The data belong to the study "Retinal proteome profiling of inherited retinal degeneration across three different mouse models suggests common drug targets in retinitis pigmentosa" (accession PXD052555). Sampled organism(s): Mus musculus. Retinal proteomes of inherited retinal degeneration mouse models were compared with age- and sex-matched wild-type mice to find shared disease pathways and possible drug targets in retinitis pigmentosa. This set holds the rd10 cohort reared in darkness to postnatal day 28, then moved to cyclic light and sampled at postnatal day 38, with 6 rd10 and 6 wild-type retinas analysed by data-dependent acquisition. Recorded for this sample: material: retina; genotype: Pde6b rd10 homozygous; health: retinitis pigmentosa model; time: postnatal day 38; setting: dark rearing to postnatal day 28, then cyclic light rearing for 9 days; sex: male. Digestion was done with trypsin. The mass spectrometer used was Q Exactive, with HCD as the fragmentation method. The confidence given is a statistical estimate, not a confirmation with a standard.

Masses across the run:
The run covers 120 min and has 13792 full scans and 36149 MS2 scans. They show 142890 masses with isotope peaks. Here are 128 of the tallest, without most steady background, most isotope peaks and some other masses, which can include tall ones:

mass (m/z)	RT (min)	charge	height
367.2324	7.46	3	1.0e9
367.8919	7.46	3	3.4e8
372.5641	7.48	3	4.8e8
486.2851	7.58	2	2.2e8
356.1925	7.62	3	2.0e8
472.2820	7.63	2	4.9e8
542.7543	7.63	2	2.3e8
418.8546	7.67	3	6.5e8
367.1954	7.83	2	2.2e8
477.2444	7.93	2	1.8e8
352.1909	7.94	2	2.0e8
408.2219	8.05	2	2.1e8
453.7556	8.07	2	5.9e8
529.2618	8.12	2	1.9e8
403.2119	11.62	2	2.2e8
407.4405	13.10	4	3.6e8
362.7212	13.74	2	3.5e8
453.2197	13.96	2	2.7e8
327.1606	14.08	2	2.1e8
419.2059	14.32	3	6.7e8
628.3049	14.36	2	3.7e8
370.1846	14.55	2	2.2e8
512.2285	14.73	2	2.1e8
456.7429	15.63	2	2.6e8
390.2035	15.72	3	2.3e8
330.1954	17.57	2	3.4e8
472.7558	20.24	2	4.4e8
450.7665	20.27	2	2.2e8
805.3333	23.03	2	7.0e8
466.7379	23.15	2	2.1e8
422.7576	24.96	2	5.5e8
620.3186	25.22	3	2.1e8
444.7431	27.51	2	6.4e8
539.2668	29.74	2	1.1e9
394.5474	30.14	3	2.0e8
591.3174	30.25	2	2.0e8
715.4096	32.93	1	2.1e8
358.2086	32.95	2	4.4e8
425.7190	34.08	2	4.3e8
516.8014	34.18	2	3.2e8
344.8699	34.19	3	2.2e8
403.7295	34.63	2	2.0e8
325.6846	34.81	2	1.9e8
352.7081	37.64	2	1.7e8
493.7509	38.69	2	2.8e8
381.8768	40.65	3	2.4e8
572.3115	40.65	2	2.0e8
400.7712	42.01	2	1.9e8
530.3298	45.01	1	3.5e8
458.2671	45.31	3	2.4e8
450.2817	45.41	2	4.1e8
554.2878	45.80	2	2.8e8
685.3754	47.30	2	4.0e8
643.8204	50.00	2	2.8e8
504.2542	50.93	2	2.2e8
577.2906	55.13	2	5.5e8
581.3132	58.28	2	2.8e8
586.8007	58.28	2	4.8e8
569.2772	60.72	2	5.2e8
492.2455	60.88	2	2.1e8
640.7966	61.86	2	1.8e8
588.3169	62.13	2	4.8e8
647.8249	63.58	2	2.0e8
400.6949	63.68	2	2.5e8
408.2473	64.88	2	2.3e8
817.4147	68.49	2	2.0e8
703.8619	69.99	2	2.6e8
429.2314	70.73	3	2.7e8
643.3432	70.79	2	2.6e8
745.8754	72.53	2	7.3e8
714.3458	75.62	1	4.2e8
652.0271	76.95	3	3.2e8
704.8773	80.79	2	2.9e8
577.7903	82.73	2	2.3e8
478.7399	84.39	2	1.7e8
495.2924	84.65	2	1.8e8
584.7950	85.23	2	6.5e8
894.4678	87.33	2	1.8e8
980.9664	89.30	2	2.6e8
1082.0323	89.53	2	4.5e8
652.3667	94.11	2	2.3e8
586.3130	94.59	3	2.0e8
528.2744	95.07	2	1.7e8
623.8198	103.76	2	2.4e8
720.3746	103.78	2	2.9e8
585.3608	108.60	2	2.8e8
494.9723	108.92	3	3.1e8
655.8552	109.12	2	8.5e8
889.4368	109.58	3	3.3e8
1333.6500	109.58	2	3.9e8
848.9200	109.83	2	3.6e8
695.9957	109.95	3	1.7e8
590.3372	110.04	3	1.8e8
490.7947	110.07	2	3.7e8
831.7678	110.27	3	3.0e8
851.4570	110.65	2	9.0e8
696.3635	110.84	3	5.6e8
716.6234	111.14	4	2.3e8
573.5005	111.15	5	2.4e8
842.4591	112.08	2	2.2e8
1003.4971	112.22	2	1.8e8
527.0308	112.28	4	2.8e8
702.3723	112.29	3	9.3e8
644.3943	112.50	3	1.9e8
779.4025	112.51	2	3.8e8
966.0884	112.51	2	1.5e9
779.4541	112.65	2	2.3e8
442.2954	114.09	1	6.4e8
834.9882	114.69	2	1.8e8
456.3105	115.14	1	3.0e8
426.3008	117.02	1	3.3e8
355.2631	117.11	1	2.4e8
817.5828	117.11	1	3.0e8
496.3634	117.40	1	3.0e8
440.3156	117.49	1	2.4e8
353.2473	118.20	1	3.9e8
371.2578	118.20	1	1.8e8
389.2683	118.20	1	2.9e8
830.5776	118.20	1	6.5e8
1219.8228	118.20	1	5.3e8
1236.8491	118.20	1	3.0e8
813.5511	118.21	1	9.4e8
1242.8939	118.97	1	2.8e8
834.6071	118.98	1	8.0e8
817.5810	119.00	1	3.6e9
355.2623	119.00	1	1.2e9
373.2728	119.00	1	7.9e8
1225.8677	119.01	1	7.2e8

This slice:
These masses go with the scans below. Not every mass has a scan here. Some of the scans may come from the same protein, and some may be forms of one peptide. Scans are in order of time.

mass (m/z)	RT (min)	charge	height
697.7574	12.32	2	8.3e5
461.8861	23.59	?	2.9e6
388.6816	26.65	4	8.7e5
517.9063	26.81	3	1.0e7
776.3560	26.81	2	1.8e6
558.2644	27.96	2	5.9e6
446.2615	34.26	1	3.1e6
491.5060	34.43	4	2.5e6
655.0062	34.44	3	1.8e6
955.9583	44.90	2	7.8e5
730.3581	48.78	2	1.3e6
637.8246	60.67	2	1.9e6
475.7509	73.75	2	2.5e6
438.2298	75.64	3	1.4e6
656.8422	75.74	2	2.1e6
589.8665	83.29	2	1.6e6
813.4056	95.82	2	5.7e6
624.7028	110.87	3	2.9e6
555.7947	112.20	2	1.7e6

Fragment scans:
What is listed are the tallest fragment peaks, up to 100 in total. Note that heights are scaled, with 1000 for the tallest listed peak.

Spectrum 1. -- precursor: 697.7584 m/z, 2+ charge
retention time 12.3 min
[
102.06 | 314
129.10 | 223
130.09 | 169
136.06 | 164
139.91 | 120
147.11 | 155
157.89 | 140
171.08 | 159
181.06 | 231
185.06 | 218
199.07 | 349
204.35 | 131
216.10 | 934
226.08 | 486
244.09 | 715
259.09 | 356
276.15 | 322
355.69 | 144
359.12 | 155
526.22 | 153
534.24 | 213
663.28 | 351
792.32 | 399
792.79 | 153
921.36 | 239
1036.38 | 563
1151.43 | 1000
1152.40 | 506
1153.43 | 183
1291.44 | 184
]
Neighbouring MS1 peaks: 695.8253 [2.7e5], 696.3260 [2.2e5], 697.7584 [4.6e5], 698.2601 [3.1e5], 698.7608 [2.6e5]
Fragment annotation: 147.11 = y1 +K, 276.15 = y2 +E, 534.24 = y4 +EE, 663.28 = y5 +E, 792.32 = y6 +E, 921.36 = y7 +E, 1036.38 = y8 +D, 1151.43 = y9 +D, 244.09 = b2 +NE, 359.12 = b3 +D, 129.10 = y1-H2O, 130.09 = y1-NH3, 226.08 = b2-H2O, 216.10 = a2, 259.09 = internal EE, 102.06 = immonium E
Matches:
  NEDDEEEEEEK (99%)
Source protein: FACT complex subunit SPT16 (Supt16h, Q920B9)

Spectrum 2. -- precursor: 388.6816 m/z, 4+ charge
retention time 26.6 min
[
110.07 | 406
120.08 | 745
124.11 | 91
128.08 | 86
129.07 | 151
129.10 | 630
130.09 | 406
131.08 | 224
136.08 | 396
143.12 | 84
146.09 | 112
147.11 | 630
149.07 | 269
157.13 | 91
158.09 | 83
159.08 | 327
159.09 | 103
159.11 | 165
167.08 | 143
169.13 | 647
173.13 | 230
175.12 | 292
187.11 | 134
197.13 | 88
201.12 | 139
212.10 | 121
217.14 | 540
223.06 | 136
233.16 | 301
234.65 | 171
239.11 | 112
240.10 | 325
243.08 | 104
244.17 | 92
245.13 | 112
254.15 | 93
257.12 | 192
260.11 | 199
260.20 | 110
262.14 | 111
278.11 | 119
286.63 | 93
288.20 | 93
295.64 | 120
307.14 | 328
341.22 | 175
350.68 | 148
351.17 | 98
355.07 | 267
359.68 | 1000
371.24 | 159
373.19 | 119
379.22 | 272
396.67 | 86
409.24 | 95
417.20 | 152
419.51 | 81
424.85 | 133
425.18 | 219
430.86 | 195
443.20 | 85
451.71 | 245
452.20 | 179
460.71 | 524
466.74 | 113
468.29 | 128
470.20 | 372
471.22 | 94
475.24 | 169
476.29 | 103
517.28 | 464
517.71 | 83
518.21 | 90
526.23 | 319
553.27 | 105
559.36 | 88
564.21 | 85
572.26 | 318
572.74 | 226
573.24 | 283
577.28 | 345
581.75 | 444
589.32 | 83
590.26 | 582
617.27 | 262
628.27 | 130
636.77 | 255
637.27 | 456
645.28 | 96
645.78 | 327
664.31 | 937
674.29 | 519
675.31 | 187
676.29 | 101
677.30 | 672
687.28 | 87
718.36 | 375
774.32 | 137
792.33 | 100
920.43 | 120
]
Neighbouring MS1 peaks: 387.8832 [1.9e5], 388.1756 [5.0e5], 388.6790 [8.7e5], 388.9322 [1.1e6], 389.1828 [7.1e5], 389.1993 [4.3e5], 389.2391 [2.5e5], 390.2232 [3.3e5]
Fragment annotation: 147.11 = y1 +K, 262.14 = y2 +D, 718.36 = y5 +HRY, 359.68 = y5²⁺, 417.20 = y6²⁺ +D, 920.43 = y7 +S, 460.71 = y7²⁺, 526.23 = y8²⁺ +M, 590.26 = y9²⁺ +Q, 245.13 = b2 +IM, 373.19 = b3 +Q, 645.78 = b10²⁺, 430.86 = b10³⁺, 129.10 = y1-H2O, 130.09 = y1-NH3, 350.68 = y5-H2O²⁺, 351.17 = y5-NH3²⁺, 451.71 = y7-H2O²⁺, 452.20 = y7-NH3²⁺, 581.75 = y9-NH3²⁺, 645.28 = y10-H2O²⁺, 637.27 = b10-NH3²⁺, 217.14 = a2, 110.07 = immonium H, 136.08 = immonium Y
Matches:
  IMQQMSDHRYDK (99%)
Source protein: N(G),N(G)-dimethylarginine dimethylaminohydrolase 1 (Ddah1, Q9CWS0)

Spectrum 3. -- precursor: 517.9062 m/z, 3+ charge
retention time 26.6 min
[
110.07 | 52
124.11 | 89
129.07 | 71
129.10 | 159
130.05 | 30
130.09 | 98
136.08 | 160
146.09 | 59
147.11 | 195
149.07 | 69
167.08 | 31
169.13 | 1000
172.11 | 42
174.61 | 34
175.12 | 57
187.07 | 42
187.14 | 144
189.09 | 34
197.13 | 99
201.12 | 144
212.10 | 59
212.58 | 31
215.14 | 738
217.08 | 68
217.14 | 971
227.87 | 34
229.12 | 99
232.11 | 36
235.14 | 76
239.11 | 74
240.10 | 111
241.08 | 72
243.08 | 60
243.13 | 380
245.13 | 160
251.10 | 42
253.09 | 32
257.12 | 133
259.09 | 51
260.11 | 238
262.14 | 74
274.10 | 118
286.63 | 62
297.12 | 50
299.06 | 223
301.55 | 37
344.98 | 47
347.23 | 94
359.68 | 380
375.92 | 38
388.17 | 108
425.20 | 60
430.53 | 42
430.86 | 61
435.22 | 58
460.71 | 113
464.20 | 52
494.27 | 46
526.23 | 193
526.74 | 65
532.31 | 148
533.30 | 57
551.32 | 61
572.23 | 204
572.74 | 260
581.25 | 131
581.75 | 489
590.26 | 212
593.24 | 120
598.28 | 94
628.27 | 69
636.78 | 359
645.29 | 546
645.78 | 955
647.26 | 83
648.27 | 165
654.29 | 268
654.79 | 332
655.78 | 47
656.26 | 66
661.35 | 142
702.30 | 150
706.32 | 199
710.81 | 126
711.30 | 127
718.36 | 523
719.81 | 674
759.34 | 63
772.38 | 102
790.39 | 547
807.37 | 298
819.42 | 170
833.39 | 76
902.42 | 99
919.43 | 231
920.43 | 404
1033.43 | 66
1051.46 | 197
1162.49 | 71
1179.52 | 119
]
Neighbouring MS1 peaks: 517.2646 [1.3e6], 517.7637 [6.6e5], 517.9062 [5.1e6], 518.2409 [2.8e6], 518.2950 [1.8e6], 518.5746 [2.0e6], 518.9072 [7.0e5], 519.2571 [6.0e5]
Same neutral mass as scan 2, at another charge and at about the same time. The peaks in common include that scan's b10²⁺, y1, y2, y5, y5²⁺, y7²⁺, y8²⁺ and y9²⁺.
Fragment annotation: 147.11 = y1 +K, 262.14 = y2 +D, 425.20 = y3 +Y, 718.36 = y5 +HR, 359.68 = y5²⁺, 833.39 = y6 +D, 460.71 = y7²⁺ +S, 1051.46 = y8 +M, 526.23 = y8²⁺, 1179.52 = y9 +Q, 590.26 = y9²⁺, 654.29 = y10²⁺ +Q, 719.81 = y11²⁺ +M, 245.13 = b2 +IM, 645.78 = b10²⁺, 129.10 = y1-H2O, 130.09 = y1-NH3, 902.42 = y7-H2O, 1162.49 = y9-NH3, 581.75 = y9-NH3²⁺, 645.29 = y10-H2O²⁺, 710.81 = y11-H2O²⁺, 711.30 = y11-NH3²⁺, 702.30 = b6-NH3, 636.78 = b10-H2O²⁺, 217.14 = a2, 232.11 = internal MQ-CO, 253.09 = internal DH, 257.12 = internal QQ, 260.11 = internal MQ, 388.17 = internal MQQ, 110.07 = immonium H, 136.08 = immonium Y, 654.79 = y10²⁺ isotope
Matches:
  IMQQMSDHRYDK (99%)
Source protein: N(G),N(G)-dimethylarginine dimethylaminohydrolase 1 (Ddah1, Q9CWS0)
Probably co-isolated: LEEEGQSLK, 2+, precursor 516.76. Ions: 243.13 = b2, 347.23 = y3, 532.31 = y5, 661.35 = y6, 790.39 = y7, 919.43 = y8

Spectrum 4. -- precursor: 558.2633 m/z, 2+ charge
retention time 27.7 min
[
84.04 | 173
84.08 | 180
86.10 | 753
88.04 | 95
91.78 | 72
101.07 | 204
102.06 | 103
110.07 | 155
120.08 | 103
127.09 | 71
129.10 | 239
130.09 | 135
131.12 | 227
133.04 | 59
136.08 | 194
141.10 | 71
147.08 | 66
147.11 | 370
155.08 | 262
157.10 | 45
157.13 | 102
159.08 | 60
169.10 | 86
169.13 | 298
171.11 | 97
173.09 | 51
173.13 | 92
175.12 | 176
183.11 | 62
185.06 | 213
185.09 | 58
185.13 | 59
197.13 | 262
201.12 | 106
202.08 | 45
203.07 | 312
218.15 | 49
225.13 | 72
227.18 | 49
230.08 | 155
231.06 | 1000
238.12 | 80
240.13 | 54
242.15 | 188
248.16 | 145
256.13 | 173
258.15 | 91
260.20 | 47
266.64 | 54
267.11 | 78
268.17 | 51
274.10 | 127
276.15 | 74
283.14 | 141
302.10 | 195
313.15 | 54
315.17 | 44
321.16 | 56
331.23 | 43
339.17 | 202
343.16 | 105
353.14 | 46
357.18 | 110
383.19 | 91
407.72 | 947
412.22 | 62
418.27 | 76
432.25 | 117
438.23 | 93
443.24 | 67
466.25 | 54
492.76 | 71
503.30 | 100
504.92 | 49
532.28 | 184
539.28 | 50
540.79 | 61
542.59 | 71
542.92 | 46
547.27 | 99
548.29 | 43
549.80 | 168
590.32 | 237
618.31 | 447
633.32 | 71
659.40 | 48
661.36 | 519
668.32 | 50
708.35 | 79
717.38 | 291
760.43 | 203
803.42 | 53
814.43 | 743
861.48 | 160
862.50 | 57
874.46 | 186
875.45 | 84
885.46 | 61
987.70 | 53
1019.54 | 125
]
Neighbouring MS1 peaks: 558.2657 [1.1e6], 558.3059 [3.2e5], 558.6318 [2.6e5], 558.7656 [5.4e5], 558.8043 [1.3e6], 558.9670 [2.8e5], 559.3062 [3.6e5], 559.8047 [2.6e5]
Fragment annotation: 147.11 = y1 +K, 276.15 = y2 +E, 432.25 = y4 +GV, 547.27 = y5 +D, 618.31 = y6 +A, 717.38 = y7 +V, 814.43 = y8 +P, 407.72 = y8²⁺, 885.46 = y9 +A, 443.24 = y9²⁺, 231.06 = b2 +DD, 302.10 = b3 +A, 129.10 = y1-H2O, 130.09 = y1-NH3, 258.15 = y2-H2O, 88.04 = a1, 203.07 = a2, 274.10 = a3, 268.17 = internal APV, 343.16 = internal VADG, 383.19 = internal DAPV, 84.04 = immonium E-H2O, 84.08 = immonium K-NH3, 102.06 = immonium E
Matches:
  DDAPVADGVEK (99%)
Source protein: Neuromodulin (Gap43, P06837)

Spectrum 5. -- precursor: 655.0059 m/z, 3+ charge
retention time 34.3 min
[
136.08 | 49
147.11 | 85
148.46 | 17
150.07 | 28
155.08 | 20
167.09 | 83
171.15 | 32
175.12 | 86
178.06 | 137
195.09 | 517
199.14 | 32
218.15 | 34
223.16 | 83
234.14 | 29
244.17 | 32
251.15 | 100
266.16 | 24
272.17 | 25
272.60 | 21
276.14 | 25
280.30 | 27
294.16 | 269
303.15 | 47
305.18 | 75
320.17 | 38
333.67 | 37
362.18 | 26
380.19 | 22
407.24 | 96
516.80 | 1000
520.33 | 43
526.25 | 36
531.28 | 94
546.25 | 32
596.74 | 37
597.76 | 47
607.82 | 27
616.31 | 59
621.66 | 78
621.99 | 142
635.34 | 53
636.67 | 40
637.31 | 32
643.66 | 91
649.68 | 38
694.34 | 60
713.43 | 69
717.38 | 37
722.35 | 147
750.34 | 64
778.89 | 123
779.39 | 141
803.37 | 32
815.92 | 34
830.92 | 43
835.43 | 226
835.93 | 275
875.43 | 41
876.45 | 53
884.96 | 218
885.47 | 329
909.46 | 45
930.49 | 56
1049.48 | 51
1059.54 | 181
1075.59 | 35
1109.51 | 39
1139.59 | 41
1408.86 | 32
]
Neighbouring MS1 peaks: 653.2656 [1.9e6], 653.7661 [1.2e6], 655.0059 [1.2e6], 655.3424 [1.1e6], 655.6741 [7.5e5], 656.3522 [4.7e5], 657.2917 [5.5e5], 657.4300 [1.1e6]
Fragment annotation: 147.11 = y1 +K, 218.15 = y2 +A, 305.18 = y3 +S, 531.28 = y5 +PE, 694.34 = y6 +Y, 1049.48 = y9 +PEE, 722.35 = y12²⁺ +HRT, 778.89 = y13²⁺ +L, 835.43 = y14²⁺ +L, 884.96 = y15²⁺ +V, 195.09 = b2 +GH, 294.16 = b3 +V, 407.24 = b4 +L, 520.33 = b5 +L, 635.34 = b11²⁺, 876.45 = y15-NH3²⁺, 276.14 = b3-H2O, 167.09 = a2, 266.16 = a3, 136.08 = immonium Y, 779.39 = y13²⁺ isotope, 835.93 = y14²⁺ isotope, 885.47 = y15²⁺ isotope
Matches:
  GHVLLHRTPEEYPESAK (99%)
Source protein: N(G),N(G)-dimethylarginine dimethylaminohydrolase 1 (Ddah1, Q9CWS0)

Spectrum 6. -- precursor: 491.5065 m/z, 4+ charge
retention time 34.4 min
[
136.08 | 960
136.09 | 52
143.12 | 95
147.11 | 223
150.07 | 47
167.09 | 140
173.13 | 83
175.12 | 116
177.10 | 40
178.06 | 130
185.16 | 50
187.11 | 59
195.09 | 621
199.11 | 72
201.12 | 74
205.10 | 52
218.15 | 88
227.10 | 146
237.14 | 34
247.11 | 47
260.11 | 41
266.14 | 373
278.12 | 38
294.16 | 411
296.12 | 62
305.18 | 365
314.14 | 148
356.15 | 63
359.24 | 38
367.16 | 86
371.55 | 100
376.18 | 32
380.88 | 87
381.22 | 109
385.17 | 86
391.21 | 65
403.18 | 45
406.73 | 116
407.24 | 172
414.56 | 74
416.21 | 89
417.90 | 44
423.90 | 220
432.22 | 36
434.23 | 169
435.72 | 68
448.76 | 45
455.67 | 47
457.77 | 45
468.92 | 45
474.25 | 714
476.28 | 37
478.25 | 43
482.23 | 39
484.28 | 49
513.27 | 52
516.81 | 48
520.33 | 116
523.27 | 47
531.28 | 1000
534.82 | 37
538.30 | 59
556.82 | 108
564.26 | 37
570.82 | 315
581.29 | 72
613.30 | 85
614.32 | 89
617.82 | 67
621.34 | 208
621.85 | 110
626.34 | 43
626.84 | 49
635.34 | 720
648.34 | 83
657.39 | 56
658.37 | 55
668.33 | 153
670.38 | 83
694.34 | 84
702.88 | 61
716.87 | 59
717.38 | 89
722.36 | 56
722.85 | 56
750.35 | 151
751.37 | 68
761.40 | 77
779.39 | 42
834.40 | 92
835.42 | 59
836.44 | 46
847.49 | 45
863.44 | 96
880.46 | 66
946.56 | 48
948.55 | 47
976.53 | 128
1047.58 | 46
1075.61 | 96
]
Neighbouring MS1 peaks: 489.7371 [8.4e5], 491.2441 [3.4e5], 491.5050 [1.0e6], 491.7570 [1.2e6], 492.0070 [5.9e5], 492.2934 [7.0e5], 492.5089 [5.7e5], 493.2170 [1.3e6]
Same neutral mass as scan 5, in a different charge state and at about the same time. Shared peaks include scan 5's b5, b11²⁺, y1, y2, y3, y5, y6 and y12²⁺.
Fragment annotation: 147.11 = y1 +K, 218.15 = y2 +A, 305.18 = y3 +S, 434.23 = y4 +E, 531.28 = y5 +P, 266.14 = y5²⁺, 694.34 = y6 +Y, 722.36 = y12²⁺, 195.09 = b2 +GH, 294.16 = b3 +V, 407.24 = b4 +L, 520.33 = b5 +L, 657.39 = b6 +H, 457.77 = b8²⁺ +RT, 570.82 = b10²⁺ +PE, 380.88 = b10³⁺, 635.34 = b11²⁺ +E, 423.90 = b11³⁺, 716.87 = b12²⁺ +Y, 478.25 = b12³⁺, 201.12 = y2-NH3, 416.21 = y4-H2O, 513.27 = y5-H2O, 403.18 = y7-H2O²⁺, 448.76 = b8-H2O²⁺, 626.34 = b11-H2O²⁺, 167.09 = a2, 199.11 = internal TP, 227.10 = internal PE, 237.14 = internal HV, 296.12 = internal PES-H2O, 314.14 = internal PES, 356.15 = internal PEE, 385.17 = internal PESA, 136.08 = immonium Y, 381.22 = b10³⁺ isotope, 626.84 = b11-H2O²⁺ isotope, 717.38 = b12²⁺ isotope
Matches:
  GHVLLHRTPEEYPESAK (99%)
Source protein: N(G),N(G)-dimethylarginine dimethylaminohydrolase 1 (Ddah1, Q9CWS0)

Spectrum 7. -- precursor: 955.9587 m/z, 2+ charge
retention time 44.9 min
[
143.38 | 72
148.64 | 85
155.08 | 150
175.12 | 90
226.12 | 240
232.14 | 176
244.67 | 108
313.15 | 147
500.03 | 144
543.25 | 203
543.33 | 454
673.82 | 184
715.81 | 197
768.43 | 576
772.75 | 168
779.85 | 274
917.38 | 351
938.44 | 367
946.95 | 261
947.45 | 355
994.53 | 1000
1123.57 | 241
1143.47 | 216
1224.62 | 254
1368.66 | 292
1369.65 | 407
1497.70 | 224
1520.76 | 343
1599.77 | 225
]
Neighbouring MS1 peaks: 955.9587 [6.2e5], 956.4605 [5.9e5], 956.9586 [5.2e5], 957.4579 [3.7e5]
Fragment annotation: 175.12 = y1 +R, 232.14 = y2 +G, 543.33 = y5 +PLT, 768.43 = y7 +PQ, 994.53 = y9 +PE, 1123.57 = y10 +E, 1224.62 = y11 +T, 1368.66 = y13 +GS, 1497.70 = y14 +E, 155.08 = b2 +PG, 226.12 = b3 +A, 313.15 = b4 +S, 543.25 = b6 +TE, 917.38 = b10, 1143.47 = b12 +PE, 946.95 = parent-H2O²⁺, 947.45 = parent-NH3²⁺
Matches:
  PGASTEGSTEPEPQPLTGR (99%)
Source protein: Telomeric repeat-binding factor 2-interacting protein 1 (Terf2ip, Q91VL8)

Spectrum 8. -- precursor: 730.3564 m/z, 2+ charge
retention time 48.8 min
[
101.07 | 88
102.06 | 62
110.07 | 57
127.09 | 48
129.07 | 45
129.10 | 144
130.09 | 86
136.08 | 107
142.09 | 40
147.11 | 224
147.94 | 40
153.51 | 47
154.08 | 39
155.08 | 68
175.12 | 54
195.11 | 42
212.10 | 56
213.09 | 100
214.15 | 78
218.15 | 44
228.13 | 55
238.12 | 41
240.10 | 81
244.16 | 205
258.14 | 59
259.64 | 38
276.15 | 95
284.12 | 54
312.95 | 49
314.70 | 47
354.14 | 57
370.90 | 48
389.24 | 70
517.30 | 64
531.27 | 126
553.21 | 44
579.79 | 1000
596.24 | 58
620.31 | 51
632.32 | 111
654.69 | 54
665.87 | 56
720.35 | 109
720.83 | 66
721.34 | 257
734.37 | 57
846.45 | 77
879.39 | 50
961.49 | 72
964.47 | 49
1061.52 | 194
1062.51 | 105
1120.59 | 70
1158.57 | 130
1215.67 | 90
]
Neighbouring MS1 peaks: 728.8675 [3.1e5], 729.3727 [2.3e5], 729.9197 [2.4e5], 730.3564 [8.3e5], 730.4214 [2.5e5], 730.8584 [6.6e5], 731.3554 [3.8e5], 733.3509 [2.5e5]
Fragment annotation: 147.11 = y1 +K, 276.15 = y2 +E, 389.24 = y3 +L, 517.30 = y4 +Q, 632.32 = y5 +D, 129.10 = y1-H2O, 130.09 = y1-NH3, 258.14 = y2-H2O, 240.10 = b2-NH3, 354.14 = b3-NH3, 596.24 = b5-H2O, 101.07 = a1, 721.34 = parent-H2O²⁺, 102.06 = immonium E
Matches:
  QQNQDTLDQLEK (99%)
Source protein: Golgin subfamily A member 2 (Golga2, Q921M4)

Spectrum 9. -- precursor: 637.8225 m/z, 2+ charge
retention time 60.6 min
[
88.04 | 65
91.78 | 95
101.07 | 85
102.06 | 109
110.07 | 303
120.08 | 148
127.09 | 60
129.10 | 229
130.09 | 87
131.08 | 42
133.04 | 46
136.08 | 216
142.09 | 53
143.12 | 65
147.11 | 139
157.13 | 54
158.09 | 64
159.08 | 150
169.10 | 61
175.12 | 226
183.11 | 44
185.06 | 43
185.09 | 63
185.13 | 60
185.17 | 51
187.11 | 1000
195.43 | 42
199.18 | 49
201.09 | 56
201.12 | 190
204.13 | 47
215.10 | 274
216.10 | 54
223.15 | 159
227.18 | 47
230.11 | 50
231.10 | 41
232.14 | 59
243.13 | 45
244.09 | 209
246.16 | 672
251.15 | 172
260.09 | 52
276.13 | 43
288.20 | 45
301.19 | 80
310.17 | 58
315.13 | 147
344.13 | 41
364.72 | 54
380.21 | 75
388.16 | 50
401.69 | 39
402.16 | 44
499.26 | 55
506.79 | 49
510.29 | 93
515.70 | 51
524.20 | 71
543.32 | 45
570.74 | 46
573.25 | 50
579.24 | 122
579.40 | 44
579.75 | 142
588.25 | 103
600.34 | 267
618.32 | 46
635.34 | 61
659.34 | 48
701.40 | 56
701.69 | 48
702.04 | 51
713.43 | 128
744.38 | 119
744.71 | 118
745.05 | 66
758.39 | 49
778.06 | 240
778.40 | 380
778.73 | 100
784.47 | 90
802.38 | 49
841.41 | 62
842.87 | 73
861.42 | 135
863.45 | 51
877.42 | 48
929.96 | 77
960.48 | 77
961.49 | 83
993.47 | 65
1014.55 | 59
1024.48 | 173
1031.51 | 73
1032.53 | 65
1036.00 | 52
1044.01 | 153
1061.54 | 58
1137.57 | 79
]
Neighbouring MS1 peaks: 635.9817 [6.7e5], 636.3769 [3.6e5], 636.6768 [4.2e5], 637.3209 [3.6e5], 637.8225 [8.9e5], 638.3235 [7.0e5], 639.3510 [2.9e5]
Fragment annotation: 175.12 = y1 +R, 288.20 = y2 +I, 543.32 = y5 +PGT, 600.34 = y6 +G, 713.43 = y7 +L, 784.47 = y8 +A, 1014.55 = y10 +TE, 158.09 = y1-NH3, 344.13 = b3-H2O, 102.06 = a1
Matches:
  EMTEALGPGTIR (90%)
Source protein: Major vault protein (Mvp, Q9EQK5)

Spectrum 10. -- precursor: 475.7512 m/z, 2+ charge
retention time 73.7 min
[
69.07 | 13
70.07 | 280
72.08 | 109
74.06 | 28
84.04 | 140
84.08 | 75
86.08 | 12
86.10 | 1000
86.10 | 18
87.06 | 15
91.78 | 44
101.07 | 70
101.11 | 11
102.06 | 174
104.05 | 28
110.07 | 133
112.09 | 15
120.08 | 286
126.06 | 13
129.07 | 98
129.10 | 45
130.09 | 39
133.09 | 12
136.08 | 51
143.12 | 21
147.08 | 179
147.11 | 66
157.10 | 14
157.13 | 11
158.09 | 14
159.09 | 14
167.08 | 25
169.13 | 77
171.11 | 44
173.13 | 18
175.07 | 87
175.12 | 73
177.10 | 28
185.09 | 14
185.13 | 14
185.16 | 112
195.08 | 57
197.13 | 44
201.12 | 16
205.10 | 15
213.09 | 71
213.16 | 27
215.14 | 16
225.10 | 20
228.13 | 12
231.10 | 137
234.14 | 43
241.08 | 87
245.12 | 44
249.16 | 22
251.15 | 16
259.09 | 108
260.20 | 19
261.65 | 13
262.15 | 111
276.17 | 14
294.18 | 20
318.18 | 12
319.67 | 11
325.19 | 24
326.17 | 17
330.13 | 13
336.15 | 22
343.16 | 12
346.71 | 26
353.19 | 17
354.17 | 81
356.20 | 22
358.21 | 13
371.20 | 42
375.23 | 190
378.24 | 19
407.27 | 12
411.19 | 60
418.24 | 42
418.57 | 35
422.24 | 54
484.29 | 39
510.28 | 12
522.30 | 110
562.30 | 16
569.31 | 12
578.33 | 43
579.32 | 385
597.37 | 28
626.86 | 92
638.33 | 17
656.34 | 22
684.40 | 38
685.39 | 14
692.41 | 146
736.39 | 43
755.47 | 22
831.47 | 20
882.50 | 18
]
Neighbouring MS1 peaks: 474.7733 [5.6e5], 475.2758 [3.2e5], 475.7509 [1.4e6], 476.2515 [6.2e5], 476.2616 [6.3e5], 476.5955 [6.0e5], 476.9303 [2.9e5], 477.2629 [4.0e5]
Fragment annotation: 175.12 = y1 +R, 262.15 = y2 +S, 375.23 = y3 +L, 522.30 = y4 +F, 261.65 = y4²⁺, 579.32 = y5 +G, 692.41 = y6 +L, 346.71 = y6²⁺, 259.09 = b2 +EE, 158.09 = y1-NH3, 245.12 = y2-NH3, 358.21 = y3-NH3, 562.30 = y5-NH3, 241.08 = b2-H2O, 354.17 = b3-H2O, 411.19 = b4-H2O, 102.06 = a1, 231.10 = a2, 143.12 = internal LG-CO, 171.11 = internal LG, 173.13 = internal LS-CO, 177.10 = internal GF-CO, 201.12 = internal LS, 205.10 = internal GF, 318.18 = internal LGF, 84.04 = immonium E-H2O, 86.10 = immonium L/I, 112.09 = immonium R-NH3, 120.08 = immonium F
Matches:
  EELGFLSR (99%)
Source protein: Phakinin (Bfsp2, Q6NVD9)

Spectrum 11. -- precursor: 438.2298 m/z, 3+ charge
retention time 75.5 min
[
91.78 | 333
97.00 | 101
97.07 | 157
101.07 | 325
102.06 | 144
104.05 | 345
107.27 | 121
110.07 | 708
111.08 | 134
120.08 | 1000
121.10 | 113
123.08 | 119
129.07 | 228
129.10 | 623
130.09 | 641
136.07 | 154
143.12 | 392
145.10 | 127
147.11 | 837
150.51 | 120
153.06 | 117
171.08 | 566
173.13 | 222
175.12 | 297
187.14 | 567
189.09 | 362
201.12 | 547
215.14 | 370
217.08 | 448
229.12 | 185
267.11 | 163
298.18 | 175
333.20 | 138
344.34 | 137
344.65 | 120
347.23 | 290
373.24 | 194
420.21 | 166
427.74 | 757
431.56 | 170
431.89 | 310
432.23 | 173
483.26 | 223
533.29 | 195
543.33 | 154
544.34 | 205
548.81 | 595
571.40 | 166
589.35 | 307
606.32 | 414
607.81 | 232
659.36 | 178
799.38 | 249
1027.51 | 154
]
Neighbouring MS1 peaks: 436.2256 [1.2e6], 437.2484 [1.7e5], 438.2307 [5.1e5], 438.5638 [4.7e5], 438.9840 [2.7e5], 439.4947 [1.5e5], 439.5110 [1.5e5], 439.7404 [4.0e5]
Fragment annotation: 147.11 = y1 +K, 347.23 = y3 +SL, 589.35 = y5 +IE, 427.74 = y7²⁺ +HQ, 548.81 = y9²⁺ +LE, 606.32 = y10²⁺ +D, 217.08 = b2 +TD, 129.10 = y1-H2O, 130.09 = y1-NH3, 189.09 = a2, 432.23 = parent-H2O³⁺, 101.07 = immonium Q, 102.06 = immonium E, 110.07 = immonium H
Matches:
  TDLEHQIESLK (99%)
Source protein: Phakinin (Bfsp2, Q6NVD9)

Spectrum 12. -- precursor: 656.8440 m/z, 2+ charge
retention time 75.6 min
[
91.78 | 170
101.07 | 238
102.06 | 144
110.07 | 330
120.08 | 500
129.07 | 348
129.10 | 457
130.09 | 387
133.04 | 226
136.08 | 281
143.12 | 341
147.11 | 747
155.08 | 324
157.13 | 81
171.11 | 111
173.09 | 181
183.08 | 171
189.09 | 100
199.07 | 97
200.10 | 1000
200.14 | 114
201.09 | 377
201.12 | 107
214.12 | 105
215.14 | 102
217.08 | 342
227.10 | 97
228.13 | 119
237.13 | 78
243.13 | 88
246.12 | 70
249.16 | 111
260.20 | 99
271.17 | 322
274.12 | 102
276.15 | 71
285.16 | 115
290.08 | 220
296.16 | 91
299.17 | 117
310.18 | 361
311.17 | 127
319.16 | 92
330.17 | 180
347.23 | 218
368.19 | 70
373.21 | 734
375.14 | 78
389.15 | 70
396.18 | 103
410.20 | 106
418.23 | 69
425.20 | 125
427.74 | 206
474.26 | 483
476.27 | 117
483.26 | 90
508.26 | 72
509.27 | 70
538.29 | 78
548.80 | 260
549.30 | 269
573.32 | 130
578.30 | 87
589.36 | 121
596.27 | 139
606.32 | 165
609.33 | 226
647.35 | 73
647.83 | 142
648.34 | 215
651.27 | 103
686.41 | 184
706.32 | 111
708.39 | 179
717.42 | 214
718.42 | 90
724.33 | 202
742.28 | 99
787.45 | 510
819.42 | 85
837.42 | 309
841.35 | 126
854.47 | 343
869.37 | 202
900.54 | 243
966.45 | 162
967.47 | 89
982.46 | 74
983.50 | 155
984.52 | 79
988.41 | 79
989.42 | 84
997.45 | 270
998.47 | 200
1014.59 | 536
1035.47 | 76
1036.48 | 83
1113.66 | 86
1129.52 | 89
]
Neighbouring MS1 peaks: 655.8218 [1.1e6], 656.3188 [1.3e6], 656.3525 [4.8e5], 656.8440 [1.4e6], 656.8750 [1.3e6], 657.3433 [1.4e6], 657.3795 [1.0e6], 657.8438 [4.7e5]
Same neutral mass as scan 11, in a different charge state and at about the same time. Shared peaks include scan 11's b2, y1, y3, y5, y7²⁺, y9²⁺ and y10²⁺.
Fragment annotation: 147.11 = y1 +K, 260.20 = y2 +L, 347.23 = y3 +S, 476.27 = y4 +E, 589.36 = y5 +I, 717.42 = y6 +Q, 854.47 = y7 +H, 427.74 = y7²⁺, 548.80 = y9²⁺ +LE, 606.32 = y10²⁺ +D, 217.08 = b2 +TD, 330.17 = b3 +L, 596.27 = b5 +EH, 724.33 = b6 +Q, 966.45 = b8 +IE, 129.10 = y1-H2O, 130.09 = y1-NH3, 483.26 = y8-H2O²⁺, 199.07 = b2-H2O, 706.32 = b6-H2O, 410.20 = b7-H2O²⁺, 1035.47 = b9-H2O, 189.09 = a2, 647.83 = parent-H2O²⁺, 101.07 = immonium Q, 102.06 = immonium E, 110.07 = immonium H, 549.30 = y9²⁺ isotope, 1036.48 = b9-H2O isotope
Matches:
  TDLEHQIESLK (99%)
Source protein: Phakinin (Bfsp2, Q6NVD9)
Probably co-isolated: GAAVNLTLVTPEK, 2+, precursor 656.88. Ions: 129.07 = b2, 200.10 = b3, 276.15 = y2, 299.17 = b4, 373.21 = y3, 474.26 = y4, 573.32 = y5, 686.41 = y6, 787.45 = y7, 900.54 = y8, 1014.59 = y9, 1113.66 = y10

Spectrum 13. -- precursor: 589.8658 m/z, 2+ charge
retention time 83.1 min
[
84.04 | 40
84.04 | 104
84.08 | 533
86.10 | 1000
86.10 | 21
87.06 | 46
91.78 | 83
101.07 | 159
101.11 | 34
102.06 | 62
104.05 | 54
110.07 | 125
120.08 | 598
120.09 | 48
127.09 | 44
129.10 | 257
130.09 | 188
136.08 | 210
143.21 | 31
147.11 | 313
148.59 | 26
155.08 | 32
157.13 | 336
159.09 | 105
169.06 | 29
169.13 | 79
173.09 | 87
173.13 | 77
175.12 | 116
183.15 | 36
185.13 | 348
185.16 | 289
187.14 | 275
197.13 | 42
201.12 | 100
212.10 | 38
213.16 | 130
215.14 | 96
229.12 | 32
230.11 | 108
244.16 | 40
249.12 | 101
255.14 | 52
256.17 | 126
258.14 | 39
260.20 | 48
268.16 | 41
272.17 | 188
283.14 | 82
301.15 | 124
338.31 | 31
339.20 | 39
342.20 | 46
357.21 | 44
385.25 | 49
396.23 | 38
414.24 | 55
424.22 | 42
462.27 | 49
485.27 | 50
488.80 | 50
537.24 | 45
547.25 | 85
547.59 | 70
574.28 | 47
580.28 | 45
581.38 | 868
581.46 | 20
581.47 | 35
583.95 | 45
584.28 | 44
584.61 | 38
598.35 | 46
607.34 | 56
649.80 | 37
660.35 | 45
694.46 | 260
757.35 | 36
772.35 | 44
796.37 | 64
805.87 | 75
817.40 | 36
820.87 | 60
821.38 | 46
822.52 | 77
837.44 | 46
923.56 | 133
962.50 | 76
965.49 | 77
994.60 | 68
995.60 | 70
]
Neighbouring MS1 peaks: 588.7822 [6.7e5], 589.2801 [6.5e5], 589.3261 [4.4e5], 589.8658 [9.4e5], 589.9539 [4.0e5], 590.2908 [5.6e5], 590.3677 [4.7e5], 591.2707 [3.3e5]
Fragment annotation: 175.12 = y1 +R, 272.17 = y2 +P, 385.25 = y3 +I, 581.38 = y5 +PV, 694.46 = y6 +L, 822.52 = y7 +Q, 923.56 = y8 +T, 994.60 = y9 +A, 185.13 = b2 +AL, 256.17 = b3 +A, 357.21 = b4 +T, 485.27 = b5 +Q, 598.35 = b6 +L, 255.14 = y2-NH3, 488.80 = y9-H2O²⁺, 339.20 = b4-H2O, 157.13 = a2, 283.14 = internal ATQ-H2O, 301.15 = internal ATQ, 414.24 = internal LATQ, 84.04 = immonium Q-NH3, 86.10 = immonium L/I, 101.07 = immonium Q, 995.60 = y9 isotope
Matches:
  ALATQLPVIPR (99%)
Source protein: Oxaloacetate tautomerase Fahd2a, mitochondrial (Fahd2a, Q3TC72)

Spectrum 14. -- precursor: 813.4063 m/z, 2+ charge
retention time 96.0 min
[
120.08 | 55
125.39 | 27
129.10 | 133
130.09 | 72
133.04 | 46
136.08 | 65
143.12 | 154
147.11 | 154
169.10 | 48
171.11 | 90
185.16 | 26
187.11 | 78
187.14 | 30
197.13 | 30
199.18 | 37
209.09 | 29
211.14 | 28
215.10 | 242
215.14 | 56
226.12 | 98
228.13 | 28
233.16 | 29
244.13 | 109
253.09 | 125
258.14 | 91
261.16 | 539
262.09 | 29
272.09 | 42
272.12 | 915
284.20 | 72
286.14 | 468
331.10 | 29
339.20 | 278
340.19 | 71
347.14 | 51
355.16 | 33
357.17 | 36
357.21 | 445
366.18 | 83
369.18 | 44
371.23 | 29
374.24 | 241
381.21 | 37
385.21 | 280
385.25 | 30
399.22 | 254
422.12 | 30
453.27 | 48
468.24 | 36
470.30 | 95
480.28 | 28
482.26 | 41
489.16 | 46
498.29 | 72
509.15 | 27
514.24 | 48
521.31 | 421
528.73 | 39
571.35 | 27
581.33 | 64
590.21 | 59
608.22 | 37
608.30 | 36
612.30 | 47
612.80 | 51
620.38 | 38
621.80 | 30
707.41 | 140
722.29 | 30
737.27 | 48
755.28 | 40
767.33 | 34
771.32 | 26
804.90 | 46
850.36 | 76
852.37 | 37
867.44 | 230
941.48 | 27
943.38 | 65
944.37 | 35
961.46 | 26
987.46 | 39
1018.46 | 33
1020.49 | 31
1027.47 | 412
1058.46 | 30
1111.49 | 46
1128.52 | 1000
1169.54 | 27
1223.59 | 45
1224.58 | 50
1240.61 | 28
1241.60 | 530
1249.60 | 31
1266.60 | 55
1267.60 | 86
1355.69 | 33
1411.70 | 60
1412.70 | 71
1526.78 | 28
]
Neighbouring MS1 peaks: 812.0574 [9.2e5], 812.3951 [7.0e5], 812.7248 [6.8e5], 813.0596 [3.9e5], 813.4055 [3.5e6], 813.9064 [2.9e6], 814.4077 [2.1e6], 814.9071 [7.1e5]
Fragment annotation: 147.11 = y1 +K, 261.16 = y2 +N, 374.24 = y3 +I, 521.31 = y4 +F, 620.38 = y5 +V, 707.41 = y6 +S, 867.44 = y7 +C[+57.0215], 1027.47 = y8 +C[+57.0215], 514.24 = y8²⁺, 1128.52 = y9 +T, 1241.60 = y10 +L, 1411.70 = y12 +GL, 215.10 = b2 +VD, 272.12 = b3 +G, 385.21 = b4 +L, 498.29 = b5 +L, 129.10 = y1-H2O, 130.09 = y1-NH3, 357.21 = y3-NH3, 1111.49 = y9-NH3, 1223.59 = y10-H2O, 1224.58 = y10-NH3, 612.30 = y10-H2O²⁺, 480.28 = b5-H2O, 581.33 = b6-H2O, 187.11 = a2, 244.13 = a3, 470.30 = a5, 143.12 = internal GL-CO, 171.11 = internal GL, 187.14 = internal LT-CO, 197.13 = internal LT-H2O, 215.14 = internal LT, 228.13 = internal IN, 262.09 = internal TC[+57.0215], 284.20 = internal GLL, 286.14 = internal DGL, 347.14 = internal C[+57.0215]SV, 399.22 = internal DGLL, 422.12 = internal TC[+57.0215]C[+57.0215], 509.15 = internal TC[+57.0215]C[+57.0215]S, 120.08 = immonium F, 133.04 = immonium C(cam), 612.80 = y10-H2O²⁺ isotope, 1412.70 = y12 isotope
Matches:
  VDGLLTC[+57.0215]C[+57.0215]SVFINK (99%)
Source protein: N(G),N(G)-dimethylarginine dimethylaminohydrolase 1 (Ddah1, Q9CWS0)
Probably co-isolated: DHIIEVVGSSMPLIGDHQDEDK, 3+, precursor 812.06. Ions: 253.09 = b2, 366.18 = b3, 608.30 = b5, 1169.54 = y10, 1266.60 = y11

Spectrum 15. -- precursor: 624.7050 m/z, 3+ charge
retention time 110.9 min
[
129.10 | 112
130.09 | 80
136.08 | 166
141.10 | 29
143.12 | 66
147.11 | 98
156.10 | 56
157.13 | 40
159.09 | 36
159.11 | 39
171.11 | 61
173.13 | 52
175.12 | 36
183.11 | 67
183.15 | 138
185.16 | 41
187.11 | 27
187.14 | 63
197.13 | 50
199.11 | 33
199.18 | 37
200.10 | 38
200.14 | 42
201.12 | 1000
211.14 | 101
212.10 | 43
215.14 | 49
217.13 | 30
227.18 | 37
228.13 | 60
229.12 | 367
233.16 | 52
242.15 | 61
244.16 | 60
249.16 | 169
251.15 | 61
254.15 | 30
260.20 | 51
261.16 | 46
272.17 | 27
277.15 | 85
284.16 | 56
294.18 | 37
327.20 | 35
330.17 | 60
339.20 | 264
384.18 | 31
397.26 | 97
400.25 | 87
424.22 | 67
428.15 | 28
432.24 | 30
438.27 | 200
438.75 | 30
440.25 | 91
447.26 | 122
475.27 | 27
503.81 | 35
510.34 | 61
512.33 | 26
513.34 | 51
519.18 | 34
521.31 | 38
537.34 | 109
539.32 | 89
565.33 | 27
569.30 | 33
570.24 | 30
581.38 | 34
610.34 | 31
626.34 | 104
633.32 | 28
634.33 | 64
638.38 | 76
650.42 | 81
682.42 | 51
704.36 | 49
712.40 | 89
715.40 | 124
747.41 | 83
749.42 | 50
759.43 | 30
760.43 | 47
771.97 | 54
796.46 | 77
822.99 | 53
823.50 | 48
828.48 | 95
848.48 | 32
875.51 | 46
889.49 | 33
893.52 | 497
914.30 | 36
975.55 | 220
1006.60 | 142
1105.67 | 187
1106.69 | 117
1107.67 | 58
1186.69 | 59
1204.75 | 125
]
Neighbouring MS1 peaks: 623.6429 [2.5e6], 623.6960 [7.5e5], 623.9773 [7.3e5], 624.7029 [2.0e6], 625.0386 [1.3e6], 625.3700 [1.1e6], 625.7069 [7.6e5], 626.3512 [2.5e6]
Fragment annotation: 147.11 = y1 +K, 260.20 = y2 +L, 397.26 = y3 +H, 510.34 = y4 +L, 581.38 = y5 +A, 682.42 = y6 +T, 796.46 = y7 +N, 893.52 = y8 +P, 447.26 = y8²⁺, 1006.60 = y9 +L, 503.81 = y9²⁺, 1105.67 = y10 +V, 1204.75 = y11 +V, 771.97 = y14²⁺ +PLQ, 229.12 = b2 +DI, 330.17 = b3 +T, 129.10 = y1-H2O, 130.09 = y1-NH3, 875.51 = y8-H2O, 438.75 = y8-NH3²⁺, 749.42 = b7-H2O, 848.48 = b8-H2O, 201.12 = a2, 327.20 = internal QVV, 339.20 = internal PLQ, 384.18 = internal PNTA, 438.27 = internal PLQV, 440.25 = internal TPLQ, 537.34 = internal PLQVV, 634.33 = internal PNTALH, 650.42 = internal PLQVVL
Matches:
  DITPLQVVLPNTALHLK (99%)
Source protein: Major vault protein (Mvp, Q9EQK5)

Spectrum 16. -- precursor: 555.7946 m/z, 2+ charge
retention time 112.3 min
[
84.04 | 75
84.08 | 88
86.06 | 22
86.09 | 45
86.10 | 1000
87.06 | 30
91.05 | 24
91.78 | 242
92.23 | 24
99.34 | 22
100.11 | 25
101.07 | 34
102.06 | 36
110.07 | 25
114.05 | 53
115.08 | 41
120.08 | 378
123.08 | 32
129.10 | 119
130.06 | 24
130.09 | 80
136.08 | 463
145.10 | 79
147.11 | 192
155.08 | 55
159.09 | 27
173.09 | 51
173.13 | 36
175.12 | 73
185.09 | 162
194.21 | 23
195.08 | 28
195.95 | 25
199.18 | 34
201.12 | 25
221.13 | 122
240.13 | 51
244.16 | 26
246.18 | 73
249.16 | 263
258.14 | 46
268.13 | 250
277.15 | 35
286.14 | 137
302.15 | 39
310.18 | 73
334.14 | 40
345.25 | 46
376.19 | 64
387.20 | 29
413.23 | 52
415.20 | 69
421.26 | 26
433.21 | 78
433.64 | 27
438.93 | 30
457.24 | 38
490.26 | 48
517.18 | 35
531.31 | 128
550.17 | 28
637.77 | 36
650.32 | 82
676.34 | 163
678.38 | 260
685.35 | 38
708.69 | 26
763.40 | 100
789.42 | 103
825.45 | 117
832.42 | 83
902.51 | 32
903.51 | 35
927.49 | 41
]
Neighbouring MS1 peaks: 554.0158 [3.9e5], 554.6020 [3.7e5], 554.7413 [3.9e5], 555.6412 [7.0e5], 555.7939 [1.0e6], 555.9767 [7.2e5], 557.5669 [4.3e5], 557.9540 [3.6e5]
Fragment annotation: 147.11 = y1 +K, 246.18 = y2 +V, 345.25 = y3 +V, 531.31 = y5 +GE, 678.38 = y6 +F, 825.45 = y7 +F, 413.23 = y7²⁺, 114.05 = b1 +[+42.0106]-A, 185.09 = b2 +A, 286.14 = b3 +T, 433.21 = b4 +F, 129.10 = y1-H2O, 130.09 = y1-NH3, 490.26 = y9-H2O²⁺, 268.13 = b3-H2O, 415.20 = b4-H2O, 86.06 = a1, 258.14 = a3, 334.14 = internal FGE, 84.04 = immonium E-H2O, 84.08 = immonium K-NH3, 102.06 = immonium E, 120.08 = immonium F
Matches:
  [+42.0106]-AATFFGEVVK (99%)
Source protein: Proteasome assembly chaperone 1 (Psmg1, Q9JK23)

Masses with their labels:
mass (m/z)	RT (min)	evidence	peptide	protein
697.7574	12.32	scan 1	NEDDEEEEEEK	Supt16h
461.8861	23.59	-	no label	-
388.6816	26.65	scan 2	IMQQMSDHRYDK	Ddah1
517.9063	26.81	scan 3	IMQQMSDHRYDK	Ddah1
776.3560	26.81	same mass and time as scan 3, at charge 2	IMQQMSDHRYDK	Ddah1
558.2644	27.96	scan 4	DDAPVADGVEK	Gap43
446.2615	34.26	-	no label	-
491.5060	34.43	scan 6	GHVLLHRTPEEYPESAK	Ddah1
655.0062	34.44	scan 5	GHVLLHRTPEEYPESAK	Ddah1
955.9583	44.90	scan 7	PGASTEGSTEPEPQPLTGR	Terf2ip
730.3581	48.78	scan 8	QQNQDTLDQLEK	Golga2
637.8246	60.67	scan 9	EMTEALGPGTIR	Mvp
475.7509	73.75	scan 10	EELGFLSR	Bfsp2
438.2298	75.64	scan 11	TDLEHQIESLK	Bfsp2
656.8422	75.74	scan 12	TDLEHQIESLK	Bfsp2
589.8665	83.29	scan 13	ALATQLPVIPR	Fahd2a
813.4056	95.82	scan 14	VDGLLTC[+57.0215]C[+57.0215]SVFINK	Ddah1
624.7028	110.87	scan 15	DITPLQVVLPNTALHLK	Mvp
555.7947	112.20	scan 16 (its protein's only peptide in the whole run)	[+42.0106]-AATFFGEVVK	Psmg1 (rests on one peptide)

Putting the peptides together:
- Scans 2, 3, 5, 6 and 14: 3 peptides of N(G),N(G)-dimethylarginine dimethylaminohydrolase 1 (Ddah1, Q9CWS0). These scans cover residues 200-211, 231-247 and 268-281 of its 285 residues.
- Scans 9 and 15: 2 peptides of Major vault protein (Mvp, Q9EQK5). These scans cover residues 108-124 and 797-808 of its 861 residues.
- Scans 10, 11 and 12: 2 peptides of Phakinin (Bfsp2, Q6NVD9). These scans cover residues 222-240 of its 416 residues.